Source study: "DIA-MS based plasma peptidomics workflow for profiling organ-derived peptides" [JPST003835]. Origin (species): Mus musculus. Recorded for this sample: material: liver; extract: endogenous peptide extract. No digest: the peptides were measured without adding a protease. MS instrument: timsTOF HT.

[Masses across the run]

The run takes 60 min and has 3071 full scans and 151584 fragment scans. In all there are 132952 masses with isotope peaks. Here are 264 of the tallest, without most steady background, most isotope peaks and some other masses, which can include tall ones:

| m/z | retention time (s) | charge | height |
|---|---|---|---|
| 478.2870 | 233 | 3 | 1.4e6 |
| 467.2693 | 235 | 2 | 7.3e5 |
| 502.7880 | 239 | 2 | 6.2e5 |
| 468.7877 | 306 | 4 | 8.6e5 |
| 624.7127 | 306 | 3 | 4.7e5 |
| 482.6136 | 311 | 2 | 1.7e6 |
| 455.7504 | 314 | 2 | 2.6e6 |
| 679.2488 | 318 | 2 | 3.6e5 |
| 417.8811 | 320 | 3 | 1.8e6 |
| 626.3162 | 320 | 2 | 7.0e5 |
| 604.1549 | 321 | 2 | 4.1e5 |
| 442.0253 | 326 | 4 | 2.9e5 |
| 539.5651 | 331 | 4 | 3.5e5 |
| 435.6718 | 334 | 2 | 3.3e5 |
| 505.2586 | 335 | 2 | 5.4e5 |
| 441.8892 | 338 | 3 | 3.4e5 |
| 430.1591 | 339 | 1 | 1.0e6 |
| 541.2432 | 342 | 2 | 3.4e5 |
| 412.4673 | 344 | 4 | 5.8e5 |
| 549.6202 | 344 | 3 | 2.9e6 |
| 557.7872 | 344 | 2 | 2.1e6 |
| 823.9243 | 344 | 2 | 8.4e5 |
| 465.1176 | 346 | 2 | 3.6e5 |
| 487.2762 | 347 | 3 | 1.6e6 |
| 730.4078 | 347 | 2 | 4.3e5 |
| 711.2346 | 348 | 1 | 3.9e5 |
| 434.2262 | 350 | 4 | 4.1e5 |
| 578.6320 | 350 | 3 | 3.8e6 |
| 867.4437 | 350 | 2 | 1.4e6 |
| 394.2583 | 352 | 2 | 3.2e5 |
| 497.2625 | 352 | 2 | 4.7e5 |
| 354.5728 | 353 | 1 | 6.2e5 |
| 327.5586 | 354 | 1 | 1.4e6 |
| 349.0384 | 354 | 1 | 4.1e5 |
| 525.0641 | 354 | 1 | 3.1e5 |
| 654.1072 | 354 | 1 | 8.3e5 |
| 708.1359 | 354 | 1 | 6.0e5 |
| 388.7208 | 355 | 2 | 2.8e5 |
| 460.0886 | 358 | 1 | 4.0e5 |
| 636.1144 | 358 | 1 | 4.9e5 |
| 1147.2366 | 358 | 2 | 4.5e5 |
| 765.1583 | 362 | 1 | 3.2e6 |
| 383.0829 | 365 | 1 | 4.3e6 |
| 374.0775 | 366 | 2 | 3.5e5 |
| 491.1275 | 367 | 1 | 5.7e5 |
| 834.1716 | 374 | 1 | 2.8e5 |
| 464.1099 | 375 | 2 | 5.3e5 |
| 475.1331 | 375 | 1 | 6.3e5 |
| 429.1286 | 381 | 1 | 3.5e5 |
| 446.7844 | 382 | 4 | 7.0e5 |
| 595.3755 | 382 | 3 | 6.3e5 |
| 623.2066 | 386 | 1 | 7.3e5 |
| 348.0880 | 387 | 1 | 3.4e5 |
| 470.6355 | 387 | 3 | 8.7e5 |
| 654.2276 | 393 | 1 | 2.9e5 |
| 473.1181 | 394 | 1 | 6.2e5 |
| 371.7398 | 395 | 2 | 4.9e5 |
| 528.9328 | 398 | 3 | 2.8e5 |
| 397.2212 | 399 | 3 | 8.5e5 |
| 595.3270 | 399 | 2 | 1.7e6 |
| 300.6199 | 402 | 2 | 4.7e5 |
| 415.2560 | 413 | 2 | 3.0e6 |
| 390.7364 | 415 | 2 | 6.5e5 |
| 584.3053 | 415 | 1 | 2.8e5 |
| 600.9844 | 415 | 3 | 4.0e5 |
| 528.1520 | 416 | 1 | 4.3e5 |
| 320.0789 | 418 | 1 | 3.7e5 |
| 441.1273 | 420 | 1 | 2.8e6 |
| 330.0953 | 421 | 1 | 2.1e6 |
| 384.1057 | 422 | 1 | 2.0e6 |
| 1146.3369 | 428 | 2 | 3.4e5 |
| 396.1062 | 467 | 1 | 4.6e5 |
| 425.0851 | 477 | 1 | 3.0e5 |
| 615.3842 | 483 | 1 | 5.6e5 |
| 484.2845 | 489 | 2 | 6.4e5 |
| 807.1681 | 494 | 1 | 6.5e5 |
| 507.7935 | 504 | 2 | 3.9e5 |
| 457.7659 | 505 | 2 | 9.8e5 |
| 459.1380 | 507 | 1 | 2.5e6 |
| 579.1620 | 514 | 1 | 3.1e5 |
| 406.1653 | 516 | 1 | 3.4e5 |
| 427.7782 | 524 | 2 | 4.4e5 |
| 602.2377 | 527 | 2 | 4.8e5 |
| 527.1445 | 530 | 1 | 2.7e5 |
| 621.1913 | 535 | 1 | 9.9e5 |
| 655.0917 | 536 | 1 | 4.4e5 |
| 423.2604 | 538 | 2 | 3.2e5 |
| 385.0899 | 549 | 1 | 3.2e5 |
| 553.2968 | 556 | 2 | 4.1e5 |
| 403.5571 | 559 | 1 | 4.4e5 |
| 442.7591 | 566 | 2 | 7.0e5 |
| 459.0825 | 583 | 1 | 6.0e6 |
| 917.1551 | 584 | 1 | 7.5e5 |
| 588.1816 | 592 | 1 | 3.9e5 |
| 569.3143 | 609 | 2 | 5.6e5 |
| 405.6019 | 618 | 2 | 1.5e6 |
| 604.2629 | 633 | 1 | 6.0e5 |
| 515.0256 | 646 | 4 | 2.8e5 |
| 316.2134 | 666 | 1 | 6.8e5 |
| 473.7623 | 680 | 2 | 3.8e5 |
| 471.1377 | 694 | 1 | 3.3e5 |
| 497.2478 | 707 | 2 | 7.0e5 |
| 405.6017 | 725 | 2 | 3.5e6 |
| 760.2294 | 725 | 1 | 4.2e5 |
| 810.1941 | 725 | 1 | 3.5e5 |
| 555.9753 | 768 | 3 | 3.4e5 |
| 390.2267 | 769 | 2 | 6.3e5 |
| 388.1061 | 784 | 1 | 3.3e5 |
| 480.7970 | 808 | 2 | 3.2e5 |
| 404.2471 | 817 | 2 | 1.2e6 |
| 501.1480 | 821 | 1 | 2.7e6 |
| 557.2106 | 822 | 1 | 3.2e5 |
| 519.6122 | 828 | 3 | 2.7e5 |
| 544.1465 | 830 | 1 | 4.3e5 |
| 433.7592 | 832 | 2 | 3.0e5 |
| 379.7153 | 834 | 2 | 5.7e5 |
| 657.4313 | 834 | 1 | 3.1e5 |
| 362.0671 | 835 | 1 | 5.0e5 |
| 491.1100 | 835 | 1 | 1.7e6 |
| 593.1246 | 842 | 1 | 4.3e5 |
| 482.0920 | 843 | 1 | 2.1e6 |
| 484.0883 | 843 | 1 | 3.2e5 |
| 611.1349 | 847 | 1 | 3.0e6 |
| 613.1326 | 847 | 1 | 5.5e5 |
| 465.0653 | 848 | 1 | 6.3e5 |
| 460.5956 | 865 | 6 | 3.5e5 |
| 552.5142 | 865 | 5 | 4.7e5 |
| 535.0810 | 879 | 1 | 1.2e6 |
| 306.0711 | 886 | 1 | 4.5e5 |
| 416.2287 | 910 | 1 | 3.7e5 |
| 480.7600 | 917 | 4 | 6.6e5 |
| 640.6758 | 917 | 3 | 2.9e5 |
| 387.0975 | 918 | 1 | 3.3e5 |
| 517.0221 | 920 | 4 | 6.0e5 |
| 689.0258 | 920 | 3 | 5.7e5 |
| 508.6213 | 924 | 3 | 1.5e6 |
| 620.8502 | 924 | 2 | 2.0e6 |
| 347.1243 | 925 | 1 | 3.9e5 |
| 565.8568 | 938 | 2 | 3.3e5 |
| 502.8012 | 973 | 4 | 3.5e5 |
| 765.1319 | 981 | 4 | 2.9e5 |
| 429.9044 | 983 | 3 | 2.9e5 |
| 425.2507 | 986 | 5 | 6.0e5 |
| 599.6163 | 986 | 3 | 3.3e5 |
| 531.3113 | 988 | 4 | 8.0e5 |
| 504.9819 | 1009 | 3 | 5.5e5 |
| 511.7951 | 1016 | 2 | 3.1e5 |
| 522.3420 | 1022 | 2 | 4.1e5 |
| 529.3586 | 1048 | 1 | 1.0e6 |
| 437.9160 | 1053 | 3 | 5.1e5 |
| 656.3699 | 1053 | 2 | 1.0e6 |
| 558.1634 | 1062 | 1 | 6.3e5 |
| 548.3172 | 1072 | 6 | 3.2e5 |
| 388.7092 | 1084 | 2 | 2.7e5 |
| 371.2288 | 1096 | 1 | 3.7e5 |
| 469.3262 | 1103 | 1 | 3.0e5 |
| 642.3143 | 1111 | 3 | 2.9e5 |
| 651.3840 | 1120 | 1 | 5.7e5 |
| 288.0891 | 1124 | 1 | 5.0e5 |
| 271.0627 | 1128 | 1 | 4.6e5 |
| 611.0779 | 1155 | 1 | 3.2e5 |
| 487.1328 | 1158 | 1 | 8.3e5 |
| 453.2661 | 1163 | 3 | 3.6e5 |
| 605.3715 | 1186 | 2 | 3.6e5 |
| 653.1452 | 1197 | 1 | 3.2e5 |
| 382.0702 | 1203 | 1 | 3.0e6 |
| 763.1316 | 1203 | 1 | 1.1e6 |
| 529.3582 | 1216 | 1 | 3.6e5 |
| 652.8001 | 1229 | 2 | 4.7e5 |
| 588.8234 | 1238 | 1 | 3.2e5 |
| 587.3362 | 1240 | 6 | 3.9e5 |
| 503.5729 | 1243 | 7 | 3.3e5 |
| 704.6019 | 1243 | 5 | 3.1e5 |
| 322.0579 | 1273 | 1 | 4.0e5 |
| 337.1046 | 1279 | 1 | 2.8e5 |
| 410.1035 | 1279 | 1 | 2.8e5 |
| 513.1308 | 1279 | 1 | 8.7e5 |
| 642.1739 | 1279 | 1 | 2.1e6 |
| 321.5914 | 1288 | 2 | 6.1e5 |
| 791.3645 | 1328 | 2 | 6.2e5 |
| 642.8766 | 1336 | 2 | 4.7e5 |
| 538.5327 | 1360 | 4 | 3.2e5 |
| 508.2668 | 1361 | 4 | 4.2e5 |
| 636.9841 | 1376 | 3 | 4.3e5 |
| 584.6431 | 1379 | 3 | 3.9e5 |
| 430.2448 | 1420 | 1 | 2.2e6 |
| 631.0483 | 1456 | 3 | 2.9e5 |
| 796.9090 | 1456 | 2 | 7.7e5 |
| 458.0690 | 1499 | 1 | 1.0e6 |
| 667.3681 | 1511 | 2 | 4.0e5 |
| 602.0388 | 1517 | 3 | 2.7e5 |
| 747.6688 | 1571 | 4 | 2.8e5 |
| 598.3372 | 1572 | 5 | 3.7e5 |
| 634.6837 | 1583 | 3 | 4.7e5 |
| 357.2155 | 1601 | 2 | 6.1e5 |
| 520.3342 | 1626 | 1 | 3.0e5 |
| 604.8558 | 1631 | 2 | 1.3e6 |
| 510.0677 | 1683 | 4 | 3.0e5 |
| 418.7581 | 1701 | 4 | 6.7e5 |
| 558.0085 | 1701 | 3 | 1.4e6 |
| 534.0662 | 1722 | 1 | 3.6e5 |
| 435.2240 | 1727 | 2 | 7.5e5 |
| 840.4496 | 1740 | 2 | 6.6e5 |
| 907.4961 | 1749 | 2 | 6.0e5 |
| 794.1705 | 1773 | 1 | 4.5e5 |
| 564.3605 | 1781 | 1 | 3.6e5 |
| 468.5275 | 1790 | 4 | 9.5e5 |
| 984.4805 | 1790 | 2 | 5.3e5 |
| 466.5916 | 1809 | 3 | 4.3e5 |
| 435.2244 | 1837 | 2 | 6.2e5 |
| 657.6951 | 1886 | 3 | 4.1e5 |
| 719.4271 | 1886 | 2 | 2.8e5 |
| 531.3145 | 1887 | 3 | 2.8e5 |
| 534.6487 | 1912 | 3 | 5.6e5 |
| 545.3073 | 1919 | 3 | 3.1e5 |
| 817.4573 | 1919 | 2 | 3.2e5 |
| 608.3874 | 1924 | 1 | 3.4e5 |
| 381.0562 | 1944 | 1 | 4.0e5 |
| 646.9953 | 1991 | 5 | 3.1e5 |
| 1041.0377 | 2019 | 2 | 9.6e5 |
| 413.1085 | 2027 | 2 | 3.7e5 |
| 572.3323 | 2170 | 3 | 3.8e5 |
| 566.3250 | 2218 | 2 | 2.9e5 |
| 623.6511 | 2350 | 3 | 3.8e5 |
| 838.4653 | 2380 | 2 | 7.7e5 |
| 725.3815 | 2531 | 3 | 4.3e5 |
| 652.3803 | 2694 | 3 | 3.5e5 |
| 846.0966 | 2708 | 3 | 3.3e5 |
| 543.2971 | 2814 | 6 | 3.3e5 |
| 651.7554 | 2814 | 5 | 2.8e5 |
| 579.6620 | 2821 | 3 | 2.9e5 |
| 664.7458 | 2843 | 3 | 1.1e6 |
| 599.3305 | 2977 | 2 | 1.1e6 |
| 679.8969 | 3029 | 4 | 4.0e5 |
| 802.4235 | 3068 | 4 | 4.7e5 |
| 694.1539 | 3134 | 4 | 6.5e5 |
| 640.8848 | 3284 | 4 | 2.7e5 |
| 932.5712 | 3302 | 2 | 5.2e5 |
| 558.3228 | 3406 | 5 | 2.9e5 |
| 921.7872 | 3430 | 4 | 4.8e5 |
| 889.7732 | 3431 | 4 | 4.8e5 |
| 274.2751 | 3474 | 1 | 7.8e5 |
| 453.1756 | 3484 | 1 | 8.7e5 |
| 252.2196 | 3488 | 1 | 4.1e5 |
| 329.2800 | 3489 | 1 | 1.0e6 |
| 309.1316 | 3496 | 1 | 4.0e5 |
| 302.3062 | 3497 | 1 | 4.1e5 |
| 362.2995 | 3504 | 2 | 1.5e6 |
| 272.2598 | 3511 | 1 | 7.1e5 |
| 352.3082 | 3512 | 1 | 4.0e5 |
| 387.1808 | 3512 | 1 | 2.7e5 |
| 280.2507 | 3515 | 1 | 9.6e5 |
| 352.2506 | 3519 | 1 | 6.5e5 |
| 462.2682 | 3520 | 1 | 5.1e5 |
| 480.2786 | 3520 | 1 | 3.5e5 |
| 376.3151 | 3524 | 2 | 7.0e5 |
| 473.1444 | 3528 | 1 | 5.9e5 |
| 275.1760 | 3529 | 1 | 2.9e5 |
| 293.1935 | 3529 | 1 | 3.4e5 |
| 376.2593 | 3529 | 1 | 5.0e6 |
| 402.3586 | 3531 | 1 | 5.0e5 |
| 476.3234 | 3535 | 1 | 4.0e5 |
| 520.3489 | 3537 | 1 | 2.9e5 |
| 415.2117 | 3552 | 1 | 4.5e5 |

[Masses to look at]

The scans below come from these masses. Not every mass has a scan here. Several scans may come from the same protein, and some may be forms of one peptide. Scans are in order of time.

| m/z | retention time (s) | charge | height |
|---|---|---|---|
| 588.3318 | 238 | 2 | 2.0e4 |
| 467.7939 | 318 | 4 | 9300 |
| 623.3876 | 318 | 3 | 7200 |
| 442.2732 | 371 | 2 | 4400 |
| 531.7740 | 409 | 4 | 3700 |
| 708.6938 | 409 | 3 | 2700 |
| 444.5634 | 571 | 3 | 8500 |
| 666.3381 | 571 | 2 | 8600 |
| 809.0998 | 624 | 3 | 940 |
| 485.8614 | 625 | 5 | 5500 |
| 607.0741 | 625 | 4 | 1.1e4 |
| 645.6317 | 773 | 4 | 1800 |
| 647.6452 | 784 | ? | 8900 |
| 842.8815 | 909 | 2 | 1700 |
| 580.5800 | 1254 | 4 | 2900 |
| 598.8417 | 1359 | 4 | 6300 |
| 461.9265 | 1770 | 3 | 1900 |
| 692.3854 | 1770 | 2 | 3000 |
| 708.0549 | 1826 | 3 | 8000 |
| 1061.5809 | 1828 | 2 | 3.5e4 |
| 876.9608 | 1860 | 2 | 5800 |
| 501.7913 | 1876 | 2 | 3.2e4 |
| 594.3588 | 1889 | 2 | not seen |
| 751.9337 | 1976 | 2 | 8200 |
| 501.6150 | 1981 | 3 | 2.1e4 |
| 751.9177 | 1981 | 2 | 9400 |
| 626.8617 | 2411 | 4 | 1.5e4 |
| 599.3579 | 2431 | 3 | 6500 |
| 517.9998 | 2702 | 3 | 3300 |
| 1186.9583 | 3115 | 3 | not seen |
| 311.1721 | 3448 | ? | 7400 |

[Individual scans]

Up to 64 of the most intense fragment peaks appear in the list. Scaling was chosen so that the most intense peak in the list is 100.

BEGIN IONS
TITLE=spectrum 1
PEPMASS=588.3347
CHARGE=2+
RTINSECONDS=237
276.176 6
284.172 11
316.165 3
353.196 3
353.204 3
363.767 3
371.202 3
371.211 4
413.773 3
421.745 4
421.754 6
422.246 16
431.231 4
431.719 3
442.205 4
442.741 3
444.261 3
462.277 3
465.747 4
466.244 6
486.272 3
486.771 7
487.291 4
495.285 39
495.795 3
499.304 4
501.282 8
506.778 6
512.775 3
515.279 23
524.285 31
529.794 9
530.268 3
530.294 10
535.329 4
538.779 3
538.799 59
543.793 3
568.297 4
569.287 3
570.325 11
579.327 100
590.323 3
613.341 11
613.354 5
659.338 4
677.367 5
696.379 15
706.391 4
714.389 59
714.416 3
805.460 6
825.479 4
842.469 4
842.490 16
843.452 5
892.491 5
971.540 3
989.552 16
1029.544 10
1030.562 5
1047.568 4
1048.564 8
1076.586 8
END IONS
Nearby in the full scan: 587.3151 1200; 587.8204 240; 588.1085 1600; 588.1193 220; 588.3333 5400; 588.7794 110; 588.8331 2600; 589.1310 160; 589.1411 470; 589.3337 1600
Candidates, best first:
1. VSFKTNKSHK - 0.99
Protein: ELAV-like protein 1 (Elavl1, P70372)
Peak assignments: 284.172 y2 | 371.202 y3 | 499.304 y4 | 613.341 y5 | 714.389 y6 | 842.490 y7 | 421.745 y7²⁺ | 989.552 y8 | 495.285 y8²⁺ | 1076.586 y9 | 538.799 y9²⁺ | 462.277 b4 | 677.367 b6 | 805.460 b7 | 892.491 b8 | 1029.544 b9 | 515.279 b9²⁺ | 353.196 y3-H2O | 696.379 y6-H2O | 971.540 y8-H2O | 486.272 y8-H2O²⁺ | 486.771 y8-NH3²⁺ | 529.794 y9-H2O²⁺ | 316.165 b3-H2O | 444.261 b4-H2O | 659.338 b6-H2O | 579.327 parent-H2O²⁺ | 530.294 y9-H2O²⁺+i

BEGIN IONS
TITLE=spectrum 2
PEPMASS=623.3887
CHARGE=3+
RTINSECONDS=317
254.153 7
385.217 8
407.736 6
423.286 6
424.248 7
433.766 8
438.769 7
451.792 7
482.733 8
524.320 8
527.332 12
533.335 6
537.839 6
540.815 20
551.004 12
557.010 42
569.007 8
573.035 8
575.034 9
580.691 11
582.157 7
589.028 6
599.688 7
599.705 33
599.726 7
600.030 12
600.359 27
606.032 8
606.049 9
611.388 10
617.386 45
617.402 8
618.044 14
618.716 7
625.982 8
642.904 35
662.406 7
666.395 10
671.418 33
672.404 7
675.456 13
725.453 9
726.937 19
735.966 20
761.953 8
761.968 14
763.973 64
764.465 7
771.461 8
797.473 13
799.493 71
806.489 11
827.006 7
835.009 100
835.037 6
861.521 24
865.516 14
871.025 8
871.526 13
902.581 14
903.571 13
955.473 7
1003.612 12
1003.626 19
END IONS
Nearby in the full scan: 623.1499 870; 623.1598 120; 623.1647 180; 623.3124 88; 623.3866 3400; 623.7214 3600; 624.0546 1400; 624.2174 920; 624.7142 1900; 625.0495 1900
Candidates, best first:
1. AKAAGKGPLATGGIKKSGKK - 0.99
Protein: Translation machinery-associated protein 7 (Tma7, Q8K003)
Peak assignments: 675.456 y6 | 423.286 y8²⁺ | 902.581 y9 | 451.792 y9²⁺ | 1003.626 y10 | 537.839 y11²⁺ | 642.904 y13²⁺ | 671.418 y14²⁺ | 763.973 y16²⁺ | 799.493 y17²⁺ | 835.009 y18²⁺ | 557.010 y18³⁺ | 599.705 y19³⁺ | 527.332 b6 | 865.516 b10 | 540.815 b13²⁺ | 725.453 b16²⁺ | 797.473 b18²⁺ | 861.521 b19²⁺ | 662.406 y14-H2O²⁺ | 726.937 y15-NH3²⁺ | 254.153 b3-NH3 | 617.386 parent-H2O³⁺

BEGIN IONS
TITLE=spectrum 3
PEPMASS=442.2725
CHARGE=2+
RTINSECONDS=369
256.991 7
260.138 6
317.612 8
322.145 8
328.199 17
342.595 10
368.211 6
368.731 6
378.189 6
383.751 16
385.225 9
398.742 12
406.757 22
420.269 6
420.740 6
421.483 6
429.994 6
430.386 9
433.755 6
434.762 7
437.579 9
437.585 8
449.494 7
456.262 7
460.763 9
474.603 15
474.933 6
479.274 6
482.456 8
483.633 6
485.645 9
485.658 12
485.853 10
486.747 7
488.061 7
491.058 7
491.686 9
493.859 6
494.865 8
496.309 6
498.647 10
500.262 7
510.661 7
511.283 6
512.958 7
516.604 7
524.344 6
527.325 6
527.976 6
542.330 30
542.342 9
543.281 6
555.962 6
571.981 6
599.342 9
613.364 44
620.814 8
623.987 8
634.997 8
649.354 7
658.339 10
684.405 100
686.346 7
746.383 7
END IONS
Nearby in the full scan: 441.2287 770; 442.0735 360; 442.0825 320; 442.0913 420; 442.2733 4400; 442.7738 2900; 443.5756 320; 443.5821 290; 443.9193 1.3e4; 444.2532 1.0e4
Candidates, best first:
1. AKAAGKGPLA - 0.95
Protein: Translation machinery-associated protein 7 (Tma7, Q8K003)
Peak assignments: 542.330 y6 | 613.364 y7 | 684.405 y8 | 406.757 y9²⁺ | 527.325 b6 | 433.755 parent-NH3²⁺ | 328.199 KAAG internal

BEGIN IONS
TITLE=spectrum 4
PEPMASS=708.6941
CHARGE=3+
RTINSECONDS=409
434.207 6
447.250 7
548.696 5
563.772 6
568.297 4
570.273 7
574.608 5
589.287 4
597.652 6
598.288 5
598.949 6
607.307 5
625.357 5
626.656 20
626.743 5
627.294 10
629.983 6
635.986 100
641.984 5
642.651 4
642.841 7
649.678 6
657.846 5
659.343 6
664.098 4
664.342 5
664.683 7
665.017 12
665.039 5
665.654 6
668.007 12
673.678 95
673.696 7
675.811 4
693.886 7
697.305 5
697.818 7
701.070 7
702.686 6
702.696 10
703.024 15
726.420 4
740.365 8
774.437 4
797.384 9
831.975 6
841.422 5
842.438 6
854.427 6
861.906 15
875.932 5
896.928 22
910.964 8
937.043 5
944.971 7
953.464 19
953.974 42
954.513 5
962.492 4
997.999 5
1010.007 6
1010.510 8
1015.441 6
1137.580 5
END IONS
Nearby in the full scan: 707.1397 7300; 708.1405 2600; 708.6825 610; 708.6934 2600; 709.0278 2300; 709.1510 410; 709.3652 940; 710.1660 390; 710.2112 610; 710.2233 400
Candidates, best first:
1. SLHSSRSAYHSHKDQALLS - 0.90
Protein: E3 ubiquitin-protein ligase UBR4 (Ubr4, A2AN08)
Peak assignments: 774.437 y7 | 568.297 y10²⁺ | 962.492 y17²⁺ | 641.984 y17³⁺ | 563.772 b10²⁺ | 675.811 b12²⁺ | 797.384 b14²⁺ | 896.928 b16²⁺ | 953.464 b17²⁺ | 1010.007 b18²⁺ | 447.250 y8-H2O²⁺ | 841.422 y15-H2O²⁺ | 953.974 y17-NH3²⁺ | 1010.510 y18-NH3²⁺ | 598.288 b11-H2O²⁺ | 944.971 b17-NH3²⁺ | 702.686 parent-H2O³⁺ | 703.024 parent-NH3³⁺

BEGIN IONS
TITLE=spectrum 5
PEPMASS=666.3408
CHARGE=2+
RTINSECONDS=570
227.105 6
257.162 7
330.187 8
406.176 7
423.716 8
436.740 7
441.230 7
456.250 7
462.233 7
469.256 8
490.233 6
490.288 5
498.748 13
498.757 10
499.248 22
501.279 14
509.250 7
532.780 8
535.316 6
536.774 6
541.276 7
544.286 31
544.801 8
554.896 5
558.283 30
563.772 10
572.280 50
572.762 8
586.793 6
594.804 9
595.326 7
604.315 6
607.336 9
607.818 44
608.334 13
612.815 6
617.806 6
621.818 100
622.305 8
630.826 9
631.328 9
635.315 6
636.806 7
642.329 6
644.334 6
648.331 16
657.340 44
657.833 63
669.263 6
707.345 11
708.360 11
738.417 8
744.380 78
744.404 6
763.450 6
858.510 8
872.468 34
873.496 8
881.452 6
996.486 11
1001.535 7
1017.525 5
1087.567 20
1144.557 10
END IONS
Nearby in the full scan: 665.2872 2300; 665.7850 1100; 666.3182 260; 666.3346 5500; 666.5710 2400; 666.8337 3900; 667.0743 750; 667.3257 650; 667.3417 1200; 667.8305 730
Candidates, best first:
1. (ac)-TTSQKHRDFVA - 0.99
Protein: Barrier-to-autointegration factor (Banf1, O54962)
Peak assignments: 744.380 y6 | 872.468 y7 | 436.740 y7²⁺ | 1087.567 y9 | 544.286 y9²⁺ | 594.804 y10²⁺ | 881.452 b7 | 441.230 b7²⁺ | 996.486 b8 | 498.748 b8²⁺ | 572.280 b9²⁺ | 621.818 b10²⁺ | 227.105 b2-H2O | 707.345 b6-H2O | 490.233 b8-NH3²⁺ | 563.772 b9-NH3²⁺ | 612.815 b10-H2O²⁺ | 657.340 parent-H2O²⁺ | 657.833 parent-NH3²⁺ | 257.162 QK internal

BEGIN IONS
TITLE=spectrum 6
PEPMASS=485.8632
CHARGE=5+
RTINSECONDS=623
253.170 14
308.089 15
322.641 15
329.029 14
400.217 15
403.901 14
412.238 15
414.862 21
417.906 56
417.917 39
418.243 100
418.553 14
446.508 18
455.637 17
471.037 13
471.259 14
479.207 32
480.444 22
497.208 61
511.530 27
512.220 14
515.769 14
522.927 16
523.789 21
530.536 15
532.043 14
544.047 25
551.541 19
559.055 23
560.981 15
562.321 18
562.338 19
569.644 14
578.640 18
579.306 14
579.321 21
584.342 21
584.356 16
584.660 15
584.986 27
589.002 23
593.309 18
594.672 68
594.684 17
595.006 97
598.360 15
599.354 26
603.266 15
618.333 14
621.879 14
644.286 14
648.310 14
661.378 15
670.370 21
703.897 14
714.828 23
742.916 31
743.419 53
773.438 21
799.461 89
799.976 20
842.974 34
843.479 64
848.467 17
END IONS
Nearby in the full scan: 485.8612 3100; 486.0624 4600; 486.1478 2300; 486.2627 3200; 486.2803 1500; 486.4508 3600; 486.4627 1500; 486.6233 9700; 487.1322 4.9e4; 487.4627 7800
Candidates, best first:
1. GHTNSFPSLENSVKPRKQRKD - 0.90
Protein: Very long chain fatty acid elongase 5 (Elovl5, Q8BHI7)
Peak assignments: 418.243 y3 | 742.916 y12²⁺ | 799.461 y13²⁺ | 842.974 y14²⁺ | 562.321 y14³⁺ | 594.672 y15³⁺ | 497.208 b5 | 644.286 b6 | 322.641 b6²⁺ | 479.207 b5-H2O | 595.006 y15³⁺+i | 743.419 y12²⁺+i | 843.479 y14²⁺+i

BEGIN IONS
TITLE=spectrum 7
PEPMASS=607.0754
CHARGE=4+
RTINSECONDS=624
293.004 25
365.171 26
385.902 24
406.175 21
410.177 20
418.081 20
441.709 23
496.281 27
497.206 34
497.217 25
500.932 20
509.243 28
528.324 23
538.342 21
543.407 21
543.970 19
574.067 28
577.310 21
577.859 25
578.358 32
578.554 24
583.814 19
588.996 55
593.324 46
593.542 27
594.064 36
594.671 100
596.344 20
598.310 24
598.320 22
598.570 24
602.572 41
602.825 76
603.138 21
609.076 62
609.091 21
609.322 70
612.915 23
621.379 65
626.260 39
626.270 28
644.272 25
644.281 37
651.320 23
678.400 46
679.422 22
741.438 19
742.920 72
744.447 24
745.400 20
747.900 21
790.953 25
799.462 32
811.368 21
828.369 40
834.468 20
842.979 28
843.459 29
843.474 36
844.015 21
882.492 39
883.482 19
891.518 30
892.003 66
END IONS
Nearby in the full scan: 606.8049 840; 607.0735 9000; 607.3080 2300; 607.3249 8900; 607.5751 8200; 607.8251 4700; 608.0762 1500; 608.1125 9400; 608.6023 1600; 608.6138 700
The same neutral mass as scan 6, at another charge and at about the same time. The peaks in common include that scan's b5, b6, y12²⁺, y13²⁺, y14²⁺ and y15³⁺.
Candidates, best first:
1. GHTNSFPSLENSVKPRKQRKD - 0.99
Protein: Very long chain fatty acid elongase 5 (Elovl5, Q8BHI7)
Peak assignments: 528.324 y8²⁺ | 577.859 y9²⁺ | 621.379 y10²⁺ | 678.400 y11²⁺ | 742.920 y12²⁺ | 799.462 y13²⁺ | 842.979 y14²⁺ | 891.518 y15²⁺ | 594.671 y15³⁺ | 410.177 b4 | 497.206 b5 | 644.281 b6 | 828.369 b8 | 790.953 y13-NH3²⁺ | 834.468 y14-NH3²⁺ | 882.492 y15-H2O²⁺ | 626.270 b6-H2O | 406.175 b8-NH3²⁺ | 602.572 parent-H2O⁴⁺ | 602.825 parent-NH3⁴⁺ | 578.358 y9²⁺+i | 843.474 y14²⁺+i

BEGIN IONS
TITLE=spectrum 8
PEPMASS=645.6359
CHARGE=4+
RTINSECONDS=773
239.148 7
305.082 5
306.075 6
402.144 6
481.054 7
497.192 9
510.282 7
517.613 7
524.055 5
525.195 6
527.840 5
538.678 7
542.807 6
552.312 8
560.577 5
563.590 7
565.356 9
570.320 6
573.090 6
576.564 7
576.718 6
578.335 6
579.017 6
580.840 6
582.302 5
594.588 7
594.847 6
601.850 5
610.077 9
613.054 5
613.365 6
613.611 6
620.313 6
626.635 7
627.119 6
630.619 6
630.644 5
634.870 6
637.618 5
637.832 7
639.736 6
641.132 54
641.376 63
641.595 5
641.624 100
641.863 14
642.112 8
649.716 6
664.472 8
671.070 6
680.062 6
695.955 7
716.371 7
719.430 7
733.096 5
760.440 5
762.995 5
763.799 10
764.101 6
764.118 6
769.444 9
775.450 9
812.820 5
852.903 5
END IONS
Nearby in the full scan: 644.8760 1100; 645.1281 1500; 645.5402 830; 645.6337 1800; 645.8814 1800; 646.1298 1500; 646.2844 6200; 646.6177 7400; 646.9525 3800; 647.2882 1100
Candidates, best first:
1. QKQKEEQKKLEELKAKAAGKGPL - 0.60
Protein: Translation machinery-associated protein 7 (Tma7, Q8K003), if the peptide is right
Peak assignments: 613.365 y7 | 613.611 y22⁴⁺ | 578.335 b9²⁺ | 634.870 b10²⁺ | 680.062 b17³⁺ | 239.148 b2-H2O | 641.132 parent-H2O⁴⁺ | 641.376 parent-NH3⁴⁺ | 641.624 parent-NH3⁴⁺+i

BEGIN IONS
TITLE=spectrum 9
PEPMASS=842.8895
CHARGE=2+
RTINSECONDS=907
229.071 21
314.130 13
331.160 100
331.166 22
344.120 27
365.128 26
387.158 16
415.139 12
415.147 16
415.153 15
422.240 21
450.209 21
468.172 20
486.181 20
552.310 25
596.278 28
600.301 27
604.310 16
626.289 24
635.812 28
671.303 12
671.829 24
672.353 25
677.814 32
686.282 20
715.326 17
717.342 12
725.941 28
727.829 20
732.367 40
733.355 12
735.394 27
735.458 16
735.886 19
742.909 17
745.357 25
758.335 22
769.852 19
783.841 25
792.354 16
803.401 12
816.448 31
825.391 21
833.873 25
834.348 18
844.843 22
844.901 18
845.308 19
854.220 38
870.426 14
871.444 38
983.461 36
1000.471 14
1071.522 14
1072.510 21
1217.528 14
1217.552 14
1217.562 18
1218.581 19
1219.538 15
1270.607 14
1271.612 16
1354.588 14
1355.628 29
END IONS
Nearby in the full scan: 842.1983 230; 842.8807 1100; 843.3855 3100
Candidates, best first:
1. (ac)-GEDAAQAEKFQHPNT - 0.99
Protein: Caveolae-associated protein 2 (Cavin2, Q63918)
Peak assignments: 331.160 y3 | 596.278 y5 | 871.444 y7 | 1000.471 y8 | 1071.522 y9 | 600.301 y10²⁺ | 1270.607 y11 | 635.812 y11²⁺ | 415.147 b4 | 486.181 b5 | 1217.552 b11 | 1354.588 b12 | 677.814 b12²⁺ | 314.130 y3-NH3 | 450.209 y4-H2O | 983.461 y8-NH3 | 468.172 b5-H2O | 833.873 parent-H2O²⁺ | 1271.612 y11+i

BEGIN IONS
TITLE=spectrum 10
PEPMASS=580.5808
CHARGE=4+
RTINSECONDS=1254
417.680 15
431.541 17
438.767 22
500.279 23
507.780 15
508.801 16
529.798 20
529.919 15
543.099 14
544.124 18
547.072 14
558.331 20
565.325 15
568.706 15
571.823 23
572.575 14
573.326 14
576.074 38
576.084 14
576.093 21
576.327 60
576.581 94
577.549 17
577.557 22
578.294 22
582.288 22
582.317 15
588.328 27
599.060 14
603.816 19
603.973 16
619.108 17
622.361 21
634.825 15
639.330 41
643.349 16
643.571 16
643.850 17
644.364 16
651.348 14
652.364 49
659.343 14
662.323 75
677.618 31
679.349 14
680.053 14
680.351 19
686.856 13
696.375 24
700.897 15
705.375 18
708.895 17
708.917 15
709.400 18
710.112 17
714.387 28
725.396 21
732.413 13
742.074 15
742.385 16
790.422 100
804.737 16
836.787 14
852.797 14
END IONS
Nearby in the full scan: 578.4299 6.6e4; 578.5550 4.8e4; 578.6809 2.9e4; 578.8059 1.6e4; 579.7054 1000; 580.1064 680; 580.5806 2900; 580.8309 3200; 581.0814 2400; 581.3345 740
Candidates, best first:
1. GYRLGDKILQVSFKTNKSHK - 0.90
Protein: ELAV-like protein 1 (Elavl1, P70372)
Peak assignments: 714.387 y6 | 588.328 y10²⁺ | 652.364 y11²⁺ | 708.895 y12²⁺ | 662.323 b6 | 790.422 b7 | 508.801 b9²⁺ | 622.361 b11²⁺ | 696.375 y6-H2O | 529.798 y9-H2O²⁺ | 643.349 y11-H2O²⁺ | 643.850 y11-NH3²⁺ | 500.279 b9-NH3²⁺ | 576.074 parent-H2O⁴⁺ | 576.327 parent-NH3⁴⁺ | 576.581 parent-NH3⁴⁺+i | 709.400 y12²⁺+i

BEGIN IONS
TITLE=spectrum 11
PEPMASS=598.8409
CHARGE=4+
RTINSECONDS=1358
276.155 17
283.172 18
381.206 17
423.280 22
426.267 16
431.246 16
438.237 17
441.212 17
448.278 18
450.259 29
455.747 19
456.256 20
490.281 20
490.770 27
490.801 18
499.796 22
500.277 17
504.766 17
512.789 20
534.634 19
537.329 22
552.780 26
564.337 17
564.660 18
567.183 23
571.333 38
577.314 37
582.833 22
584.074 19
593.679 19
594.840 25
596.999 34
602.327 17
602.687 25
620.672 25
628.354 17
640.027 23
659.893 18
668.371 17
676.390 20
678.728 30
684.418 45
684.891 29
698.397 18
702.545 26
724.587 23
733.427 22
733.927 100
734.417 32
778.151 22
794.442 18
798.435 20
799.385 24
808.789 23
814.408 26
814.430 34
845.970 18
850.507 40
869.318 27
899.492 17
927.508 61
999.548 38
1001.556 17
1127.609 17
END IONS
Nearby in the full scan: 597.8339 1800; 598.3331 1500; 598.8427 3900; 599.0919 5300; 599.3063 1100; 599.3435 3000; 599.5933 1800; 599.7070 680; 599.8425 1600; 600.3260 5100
Candidates, best first:
1. NTLHKYGIPIGAKPTNVQLAKE - 0.90
Protein: von Willebrand factor A domain-containing protein 8 (Vwa8, Q8CC88)
Peak assignments: 276.155 y2 | 999.548 y9 | 500.277 y9²⁺ | 628.354 y12²⁺ | 684.891 y13²⁺ | 733.427 y14²⁺ | 814.430 b7 | 927.508 b8 | 512.789 b9²⁺ | 676.390 y13-NH3²⁺ | 577.314 b5-NH3 | 455.747 b8-NH3²⁺

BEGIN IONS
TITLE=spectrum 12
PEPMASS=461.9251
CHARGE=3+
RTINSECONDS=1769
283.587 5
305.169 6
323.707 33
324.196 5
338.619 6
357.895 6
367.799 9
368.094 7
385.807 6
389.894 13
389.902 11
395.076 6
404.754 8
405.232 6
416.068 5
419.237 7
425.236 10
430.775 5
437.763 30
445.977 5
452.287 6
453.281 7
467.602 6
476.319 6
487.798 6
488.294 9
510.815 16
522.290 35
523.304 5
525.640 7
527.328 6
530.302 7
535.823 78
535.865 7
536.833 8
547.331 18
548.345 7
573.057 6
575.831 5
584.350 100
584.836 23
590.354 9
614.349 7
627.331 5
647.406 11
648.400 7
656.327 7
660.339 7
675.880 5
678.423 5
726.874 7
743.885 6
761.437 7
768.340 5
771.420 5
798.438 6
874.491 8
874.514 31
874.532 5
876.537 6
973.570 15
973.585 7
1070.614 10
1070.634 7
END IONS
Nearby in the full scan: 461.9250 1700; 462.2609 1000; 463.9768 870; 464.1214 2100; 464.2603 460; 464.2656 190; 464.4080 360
Candidates, best first:
1. SEPPVLDVKRPF - 0.99
Protein: Cytochrome b-c1 complex subunit Rieske, mitochondrial (Uqcrfs1, Q9CR68)
Peak assignments: 419.237 y3 | 547.331 y4 | 323.707 y5²⁺ | 761.437 y6 | 874.514 y7 | 437.763 y7²⁺ | 973.585 y8 | 1070.634 y9 | 535.823 y9²⁺ | 584.350 y10²⁺ | 389.902 y10³⁺ | 530.302 y4-NH3 | 575.831 y10-NH3²⁺ | 522.290 PPVLD internal

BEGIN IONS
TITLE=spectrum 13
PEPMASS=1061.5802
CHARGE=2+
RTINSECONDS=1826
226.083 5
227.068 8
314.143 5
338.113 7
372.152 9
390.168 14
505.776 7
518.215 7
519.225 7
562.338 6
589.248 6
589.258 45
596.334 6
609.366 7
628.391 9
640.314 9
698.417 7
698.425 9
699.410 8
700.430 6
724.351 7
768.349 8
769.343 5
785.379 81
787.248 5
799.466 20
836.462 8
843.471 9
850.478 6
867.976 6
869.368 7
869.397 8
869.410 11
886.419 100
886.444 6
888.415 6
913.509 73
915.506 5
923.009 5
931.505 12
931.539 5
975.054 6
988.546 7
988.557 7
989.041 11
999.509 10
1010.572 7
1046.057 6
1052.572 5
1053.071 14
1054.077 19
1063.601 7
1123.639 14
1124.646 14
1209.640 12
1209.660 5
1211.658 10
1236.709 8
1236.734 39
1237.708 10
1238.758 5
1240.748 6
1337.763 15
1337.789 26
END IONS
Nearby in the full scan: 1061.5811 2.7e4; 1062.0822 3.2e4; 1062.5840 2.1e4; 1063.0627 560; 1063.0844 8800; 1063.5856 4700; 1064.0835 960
Candidates, best first:
1. KIQASVATNPIITPVAQENQ - 0.99
Protein: Apolipoprotein E (Apoe, P08226)
Peak assignments: 390.168 y3 | 518.215 y4 | 589.258 y5 | 785.379 y7 | 886.419 y8 | 999.509 y9 | 1209.640 y11 | 698.417 b7 | 799.466 b8 | 913.509 b9 | 1010.572 b10 | 505.776 b10²⁺ | 1123.639 b11 | 562.338 b11²⁺ | 1236.734 b12 | 1337.789 b13 | 931.539 b18²⁺ | 988.546 b19²⁺ | 372.152 y3-H2O | 768.349 y7-NH3 | 869.397 y8-NH3 | 609.366 b6-H2O | 923.009 b18-NH3²⁺ | 1052.572 parent-H2O²⁺ | 1053.071 parent-NH3²⁺ | 989.041 b19²⁺+i | 1124.646 b11+i

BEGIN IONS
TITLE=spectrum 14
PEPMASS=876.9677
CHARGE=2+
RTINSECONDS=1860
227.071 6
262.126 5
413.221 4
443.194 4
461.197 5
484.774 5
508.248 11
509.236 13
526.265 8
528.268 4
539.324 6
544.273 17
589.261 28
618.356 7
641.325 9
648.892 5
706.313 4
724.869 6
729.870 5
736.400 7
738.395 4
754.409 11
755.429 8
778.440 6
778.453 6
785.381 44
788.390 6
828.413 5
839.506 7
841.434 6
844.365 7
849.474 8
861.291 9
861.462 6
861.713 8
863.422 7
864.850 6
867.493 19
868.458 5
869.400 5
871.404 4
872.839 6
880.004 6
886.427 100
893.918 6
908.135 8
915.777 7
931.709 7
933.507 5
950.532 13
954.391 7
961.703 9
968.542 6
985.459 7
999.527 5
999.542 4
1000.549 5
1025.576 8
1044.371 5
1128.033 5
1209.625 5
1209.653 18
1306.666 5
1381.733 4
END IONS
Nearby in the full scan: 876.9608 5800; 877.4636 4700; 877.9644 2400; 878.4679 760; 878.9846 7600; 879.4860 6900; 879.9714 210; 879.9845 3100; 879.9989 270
Compared with scan 13, the neutral mass is about 369.22 Da lighter. Shared peaks include scan 13's y5, y7, y8 and y11. Shifted by that mass: that scan's b9 to 544.273 (b6 here), b11 to 754.409 (b8 here), b12 to 867.493 (b9 here), b13 to 968.542 (b10 here).
Candidates, best first:
1. ASVATNPIITPVAQENQ - 0.90
Protein: Apolipoprotein E (Apoe, P08226)
Peak assignments: 589.261 y5 | 785.381 y7 | 886.427 y8 | 1209.653 y11 | 544.273 b6 | 641.325 b7 | 754.409 b8 | 867.493 b9 | 968.542 b10 | 869.400 y8-NH3 | 1306.666 y12-NH3 | 526.265 b6-H2O | 736.400 b8-H2O | 950.532 b10-H2O

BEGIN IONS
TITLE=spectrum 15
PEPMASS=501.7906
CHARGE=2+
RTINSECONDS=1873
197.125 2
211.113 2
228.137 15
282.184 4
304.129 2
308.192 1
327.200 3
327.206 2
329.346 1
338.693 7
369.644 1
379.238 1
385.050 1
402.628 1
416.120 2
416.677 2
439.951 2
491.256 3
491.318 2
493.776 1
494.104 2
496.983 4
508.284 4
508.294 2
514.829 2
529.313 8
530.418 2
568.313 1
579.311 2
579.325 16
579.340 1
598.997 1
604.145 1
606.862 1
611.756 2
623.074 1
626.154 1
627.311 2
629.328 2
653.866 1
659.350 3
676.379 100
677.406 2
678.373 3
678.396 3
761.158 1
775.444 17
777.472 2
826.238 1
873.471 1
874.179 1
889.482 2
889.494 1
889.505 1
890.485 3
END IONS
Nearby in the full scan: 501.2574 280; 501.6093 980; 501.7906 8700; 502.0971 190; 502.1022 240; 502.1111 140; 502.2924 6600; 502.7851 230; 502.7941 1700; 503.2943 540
Candidates, best first:
1. LNVPASVRF - 0.99
Protein: Cytochrome b-c1 complex subunit Rieske, mitochondrial (Uqcrfs1, Q9CR68)
Peak assignments: 508.284 y4 | 579.325 y5 | 676.379 y6 | 338.693 y6²⁺ | 775.444 y7 | 889.494 y8 | 228.137 b2 | 327.200 b3 | 491.256 y4-NH3 | 659.350 y6-NH3

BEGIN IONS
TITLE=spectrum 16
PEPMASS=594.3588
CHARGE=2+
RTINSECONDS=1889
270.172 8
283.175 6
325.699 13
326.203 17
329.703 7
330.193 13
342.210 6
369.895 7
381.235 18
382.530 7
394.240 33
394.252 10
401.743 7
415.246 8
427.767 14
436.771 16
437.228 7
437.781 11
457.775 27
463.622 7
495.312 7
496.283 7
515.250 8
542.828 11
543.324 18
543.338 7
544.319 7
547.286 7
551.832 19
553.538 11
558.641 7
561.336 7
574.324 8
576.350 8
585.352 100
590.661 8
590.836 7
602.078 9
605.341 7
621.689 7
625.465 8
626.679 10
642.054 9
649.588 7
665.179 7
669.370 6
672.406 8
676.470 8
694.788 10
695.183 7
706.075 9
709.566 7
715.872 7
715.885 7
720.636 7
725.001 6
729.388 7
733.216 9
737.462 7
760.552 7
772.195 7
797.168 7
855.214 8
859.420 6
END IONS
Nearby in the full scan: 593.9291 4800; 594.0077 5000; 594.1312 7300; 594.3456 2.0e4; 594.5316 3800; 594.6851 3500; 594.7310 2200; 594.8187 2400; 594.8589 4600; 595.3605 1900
Candidates, best first: none found

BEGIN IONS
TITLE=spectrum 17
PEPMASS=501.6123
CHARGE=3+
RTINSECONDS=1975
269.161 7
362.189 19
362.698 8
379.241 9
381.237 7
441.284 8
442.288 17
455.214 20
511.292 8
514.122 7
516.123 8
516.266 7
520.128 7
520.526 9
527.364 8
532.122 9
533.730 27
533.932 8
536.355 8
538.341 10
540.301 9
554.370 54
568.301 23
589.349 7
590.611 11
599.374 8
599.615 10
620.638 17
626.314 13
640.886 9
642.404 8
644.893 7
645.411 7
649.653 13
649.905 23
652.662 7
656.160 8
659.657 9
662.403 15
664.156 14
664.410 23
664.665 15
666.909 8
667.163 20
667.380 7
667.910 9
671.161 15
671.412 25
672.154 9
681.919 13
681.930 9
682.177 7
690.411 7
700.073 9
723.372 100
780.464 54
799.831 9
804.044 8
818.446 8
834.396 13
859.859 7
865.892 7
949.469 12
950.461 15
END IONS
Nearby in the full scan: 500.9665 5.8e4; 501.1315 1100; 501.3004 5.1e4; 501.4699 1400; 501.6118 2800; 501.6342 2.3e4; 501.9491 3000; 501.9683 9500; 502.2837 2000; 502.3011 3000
Candidates, best first:
1. KALQLPEPDLEIH - 0.99
Protein: Transmembrane protein 126A (Tmem126a, Q9D8Y1)
Peak assignments: 269.161 y2 | 511.292 y4 | 626.314 y5 | 723.372 y6 | 362.189 y6²⁺ | 949.469 y8 | 441.284 b4 | 554.370 b5 | 780.464 b7 | 834.396 y7-H2O | 536.355 b5-H2O | 455.214 EPDL internal | 568.301 PDLEI internal

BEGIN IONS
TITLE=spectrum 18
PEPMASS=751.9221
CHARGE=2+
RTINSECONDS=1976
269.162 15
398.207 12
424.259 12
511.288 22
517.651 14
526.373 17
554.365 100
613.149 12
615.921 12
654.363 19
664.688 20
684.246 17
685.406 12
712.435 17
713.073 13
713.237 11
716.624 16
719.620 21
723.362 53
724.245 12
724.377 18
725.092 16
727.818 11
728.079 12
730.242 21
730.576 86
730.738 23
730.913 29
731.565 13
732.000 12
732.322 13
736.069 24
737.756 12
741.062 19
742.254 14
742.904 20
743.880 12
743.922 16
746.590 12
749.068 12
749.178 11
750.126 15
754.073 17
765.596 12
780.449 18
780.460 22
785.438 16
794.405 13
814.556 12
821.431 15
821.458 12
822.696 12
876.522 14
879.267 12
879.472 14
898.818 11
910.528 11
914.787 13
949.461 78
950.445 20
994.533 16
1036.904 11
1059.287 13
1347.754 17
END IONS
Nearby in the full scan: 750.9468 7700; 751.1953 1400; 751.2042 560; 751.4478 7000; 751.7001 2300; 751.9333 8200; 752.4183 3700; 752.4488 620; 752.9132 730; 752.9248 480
The same neutral mass as scan 17, at another charge and at about the same time. Shared peaks include that scan's b5, b7, y2, y4, y6 and y8.
Candidates, best first:
1. KALQLPEPDLEIH - 0.99
Protein: Transmembrane protein 126A (Tmem126a, Q9D8Y1)
Peak assignments: 269.162 y2 | 398.207 y3 | 511.288 y4 | 723.362 y6 | 949.461 y8 | 554.365 b5 | 780.460 b7 | 1347.754 b12 | 424.259 b4-NH3 | 526.373 a5 | 742.904 parent-H2O²⁺

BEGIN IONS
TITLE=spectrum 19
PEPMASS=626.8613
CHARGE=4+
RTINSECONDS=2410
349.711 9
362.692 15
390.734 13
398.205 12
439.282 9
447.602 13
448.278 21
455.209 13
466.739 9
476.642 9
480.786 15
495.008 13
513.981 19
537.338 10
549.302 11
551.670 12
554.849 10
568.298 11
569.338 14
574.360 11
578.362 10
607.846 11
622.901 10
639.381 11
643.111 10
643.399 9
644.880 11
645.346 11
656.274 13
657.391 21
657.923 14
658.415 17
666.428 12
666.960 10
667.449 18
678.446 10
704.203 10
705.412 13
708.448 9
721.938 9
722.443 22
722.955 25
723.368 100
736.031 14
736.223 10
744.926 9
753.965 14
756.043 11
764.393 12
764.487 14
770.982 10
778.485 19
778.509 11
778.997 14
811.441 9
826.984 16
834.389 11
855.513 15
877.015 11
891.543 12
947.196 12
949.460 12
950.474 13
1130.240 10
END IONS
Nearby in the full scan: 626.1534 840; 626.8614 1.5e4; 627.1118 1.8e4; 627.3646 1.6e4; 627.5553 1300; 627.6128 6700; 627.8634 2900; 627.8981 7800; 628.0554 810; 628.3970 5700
Compared with scan 18, the neutral mass is about 1001.59 Da heavier. Shared peaks include scan 18's y3, y6 and y8.
Candidates, best first:
1. SRQYKLLIKALQLPEPDLEIH - 0.90
Protein: Transmembrane protein 126A (Tmem126a, Q9D8Y1)
Peak assignments: 398.205 y3 | 723.368 y6 | 949.460 y8 | 657.391 y17³⁺ | 657.923 b11²⁺ | 721.938 b12²⁺ | 778.485 b13²⁺ | 551.670 b14³⁺ | 891.543 b15²⁺ | 834.389 y7-H2O | 645.346 b5-H2O | 455.209 EPDL internal | 568.298 PDLEI internal

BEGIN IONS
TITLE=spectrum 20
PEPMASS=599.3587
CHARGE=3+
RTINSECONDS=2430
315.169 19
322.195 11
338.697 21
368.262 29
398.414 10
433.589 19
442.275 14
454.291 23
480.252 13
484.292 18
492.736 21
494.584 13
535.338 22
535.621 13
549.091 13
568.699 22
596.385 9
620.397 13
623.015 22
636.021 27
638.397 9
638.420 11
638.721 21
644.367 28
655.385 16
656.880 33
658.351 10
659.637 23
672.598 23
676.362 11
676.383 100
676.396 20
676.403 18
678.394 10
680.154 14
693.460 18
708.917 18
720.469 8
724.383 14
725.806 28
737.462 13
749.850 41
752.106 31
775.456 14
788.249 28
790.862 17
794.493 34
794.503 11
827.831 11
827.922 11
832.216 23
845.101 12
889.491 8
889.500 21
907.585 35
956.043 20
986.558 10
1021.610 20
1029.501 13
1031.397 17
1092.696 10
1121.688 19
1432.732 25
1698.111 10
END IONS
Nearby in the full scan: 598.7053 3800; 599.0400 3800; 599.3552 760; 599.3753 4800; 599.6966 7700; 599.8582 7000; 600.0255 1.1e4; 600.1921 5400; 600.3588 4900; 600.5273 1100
Relative to scan 15, this peptide measures about 793.49 Da heavier. Shared peaks include that scan's y6, y6²⁺, y7 and y8. Moved by the same mass: that scan's b2 to 1021.610 (b10 here).
Candidates, best first:
1. RPLVATVGLNVPASVRF - 0.90
Protein: Cytochrome b-c1 complex subunit Rieske, mitochondrial (Uqcrfs1, Q9CR68)
Peak assignments: 676.383 y6 | 338.697 y6²⁺ | 775.456 y7 | 889.491 y8 | 638.397 b6 | 737.462 b7 | 794.493 b8 | 907.585 b9 | 454.291 b9²⁺ | 1021.610 b10 | 656.880 y13-H2O²⁺ | 620.397 b6-H2O

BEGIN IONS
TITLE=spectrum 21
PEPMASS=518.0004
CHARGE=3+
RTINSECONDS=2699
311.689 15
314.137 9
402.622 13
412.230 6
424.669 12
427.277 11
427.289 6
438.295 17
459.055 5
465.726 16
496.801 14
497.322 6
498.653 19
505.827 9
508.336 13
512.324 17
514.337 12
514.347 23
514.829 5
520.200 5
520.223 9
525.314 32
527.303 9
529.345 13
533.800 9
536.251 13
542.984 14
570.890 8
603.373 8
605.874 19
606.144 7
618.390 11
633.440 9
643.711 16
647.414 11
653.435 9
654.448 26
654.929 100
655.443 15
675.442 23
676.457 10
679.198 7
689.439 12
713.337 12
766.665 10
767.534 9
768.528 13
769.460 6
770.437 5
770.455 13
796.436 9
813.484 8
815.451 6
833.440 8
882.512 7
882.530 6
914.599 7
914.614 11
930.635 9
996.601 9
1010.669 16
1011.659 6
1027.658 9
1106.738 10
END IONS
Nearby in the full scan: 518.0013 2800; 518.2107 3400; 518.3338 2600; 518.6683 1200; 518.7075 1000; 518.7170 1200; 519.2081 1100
Candidates, best first:
1. SRPALPFILRLLR - 0.99
Protein: E3 ubiquitin-protein ligase UBR4 (Ubr4, A2AN08)
Peak assignments: 930.635 y7 | 1027.658 y8 | 514.347 y8²⁺ | 570.890 y9²⁺ | 654.929 y11²⁺ | 412.230 b4 | 525.314 b5 | 311.689 b6²⁺ | 882.512 b8 | 689.439 b12²⁺ | 653.435 y5-NH3 | 1010.669 y8-NH3 | 505.827 y8-NH3²⁺ | 497.322 a5 | 512.324 parent-NH3³⁺

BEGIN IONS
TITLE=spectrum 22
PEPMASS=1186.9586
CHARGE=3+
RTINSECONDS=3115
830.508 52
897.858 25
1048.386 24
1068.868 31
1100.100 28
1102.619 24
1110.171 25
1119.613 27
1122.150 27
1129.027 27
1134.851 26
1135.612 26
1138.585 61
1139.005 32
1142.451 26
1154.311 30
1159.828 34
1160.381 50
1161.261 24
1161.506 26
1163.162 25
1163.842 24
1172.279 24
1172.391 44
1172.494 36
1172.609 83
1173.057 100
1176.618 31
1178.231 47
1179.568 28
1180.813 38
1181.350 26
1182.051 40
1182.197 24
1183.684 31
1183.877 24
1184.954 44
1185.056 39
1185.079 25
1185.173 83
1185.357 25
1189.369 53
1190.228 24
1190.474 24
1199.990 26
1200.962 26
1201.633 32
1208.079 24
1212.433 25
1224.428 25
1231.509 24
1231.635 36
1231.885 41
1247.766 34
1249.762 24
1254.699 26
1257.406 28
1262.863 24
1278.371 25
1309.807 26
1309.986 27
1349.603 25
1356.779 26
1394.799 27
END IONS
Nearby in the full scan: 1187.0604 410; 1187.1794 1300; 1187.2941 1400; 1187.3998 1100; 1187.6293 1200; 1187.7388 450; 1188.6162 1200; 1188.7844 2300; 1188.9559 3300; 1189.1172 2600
Candidates, best first: no peptide assigned

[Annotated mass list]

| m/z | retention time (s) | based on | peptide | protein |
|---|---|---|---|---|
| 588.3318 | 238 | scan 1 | VSFKTNKSHK | Elavl1 |
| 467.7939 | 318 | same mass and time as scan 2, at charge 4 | AKAAGKGPLATGGIKKSGKK | Tma7 |
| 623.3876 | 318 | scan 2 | AKAAGKGPLATGGIKKSGKK | Tma7 |
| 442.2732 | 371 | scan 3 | AKAAGKGPLA | Tma7 |
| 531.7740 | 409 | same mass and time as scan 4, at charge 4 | SLHSSRSAYHSHKDQALLS | Ubr4 |
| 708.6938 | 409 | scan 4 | SLHSSRSAYHSHKDQALLS | Ubr4 |
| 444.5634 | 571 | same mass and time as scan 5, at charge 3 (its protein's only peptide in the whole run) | (ac)-TTSQKHRDFVA | Banf1 (rests on one peptide) |
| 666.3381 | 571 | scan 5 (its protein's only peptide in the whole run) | (ac)-TTSQKHRDFVA | Banf1 (rests on one peptide) |
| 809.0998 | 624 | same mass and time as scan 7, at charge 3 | GHTNSFPSLENSVKPRKQRKD | Elovl5 |
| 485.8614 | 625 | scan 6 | GHTNSFPSLENSVKPRKQRKD | Elovl5 |
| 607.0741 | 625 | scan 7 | GHTNSFPSLENSVKPRKQRKD | Elovl5 |
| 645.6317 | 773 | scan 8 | QKQKEEQKKLEELKAKAAGKGPL (uncertain) | Tma7, if the peptide is right |
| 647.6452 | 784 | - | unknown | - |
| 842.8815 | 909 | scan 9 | (ac)-GEDAAQAEKFQHPNT | Cavin2 |
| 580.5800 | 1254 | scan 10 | GYRLGDKILQVSFKTNKSHK | Elavl1 |
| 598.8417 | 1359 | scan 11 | NTLHKYGIPIGAKPTNVQLAKE | Vwa8 |
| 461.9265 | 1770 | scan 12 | SEPPVLDVKRPF | Uqcrfs1 |
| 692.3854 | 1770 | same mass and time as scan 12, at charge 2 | SEPPVLDVKRPF | Uqcrfs1 |
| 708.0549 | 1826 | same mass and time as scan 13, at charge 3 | KIQASVATNPIITPVAQENQ | Apoe |
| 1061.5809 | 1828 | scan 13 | KIQASVATNPIITPVAQENQ | Apoe |
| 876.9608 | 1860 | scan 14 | ASVATNPIITPVAQENQ | Apoe |
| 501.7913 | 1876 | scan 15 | LNVPASVRF | Uqcrfs1 |
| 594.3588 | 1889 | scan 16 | unknown | - |
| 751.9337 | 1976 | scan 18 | KALQLPEPDLEIH | Tmem126a |
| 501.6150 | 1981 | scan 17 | KALQLPEPDLEIH | Tmem126a |
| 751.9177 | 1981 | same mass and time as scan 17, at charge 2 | KALQLPEPDLEIH | Tmem126a |
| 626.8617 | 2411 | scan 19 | SRQYKLLIKALQLPEPDLEIH | Tmem126a |
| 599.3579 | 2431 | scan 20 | RPLVATVGLNVPASVRF | Uqcrfs1 |
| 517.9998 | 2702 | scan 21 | SRPALPFILRLLR | Ubr4 |
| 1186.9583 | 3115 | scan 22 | unknown | - |
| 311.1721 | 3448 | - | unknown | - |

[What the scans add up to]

- Scans 1 and 10: 2 peptides of ELAV-like protein 1 (Elavl1, P70372). These scans cover residues 307-326 of its 326 residues.
- Scans 2 and 3: 2 peptides of Translation machinery-associated protein 7 (Tma7, Q8K003). These scans cover residues 45-64 of its 64 residues. Scan 8 may belong here too.
- Scans 4 and 21: 2 peptides of E3 ubiquitin-protein ligase UBR4 (Ubr4, A2AN08). These scans cover residues 2529-2547 and 4712-4724 of its 5180 residues.
- Scans 12, 15 and 20: 3 peptides of Cytochrome b-c1 complex subunit Rieske, mitochondrial (Uqcrfs1, Q9CR68). These scans cover residues 38-49 and 62-78 of its 274 residues.
- Scans 13 and 14: 2 peptides of Apolipoprotein E (Apoe, P08226). These scans cover residues 292-311 of its 311 residues.
- Scans 17, 18 and 19: 2 peptides of Transmembrane protein 126A (Tmem126a, Q9D8Y1). These scans cover residues 176-196 of its 196 residues.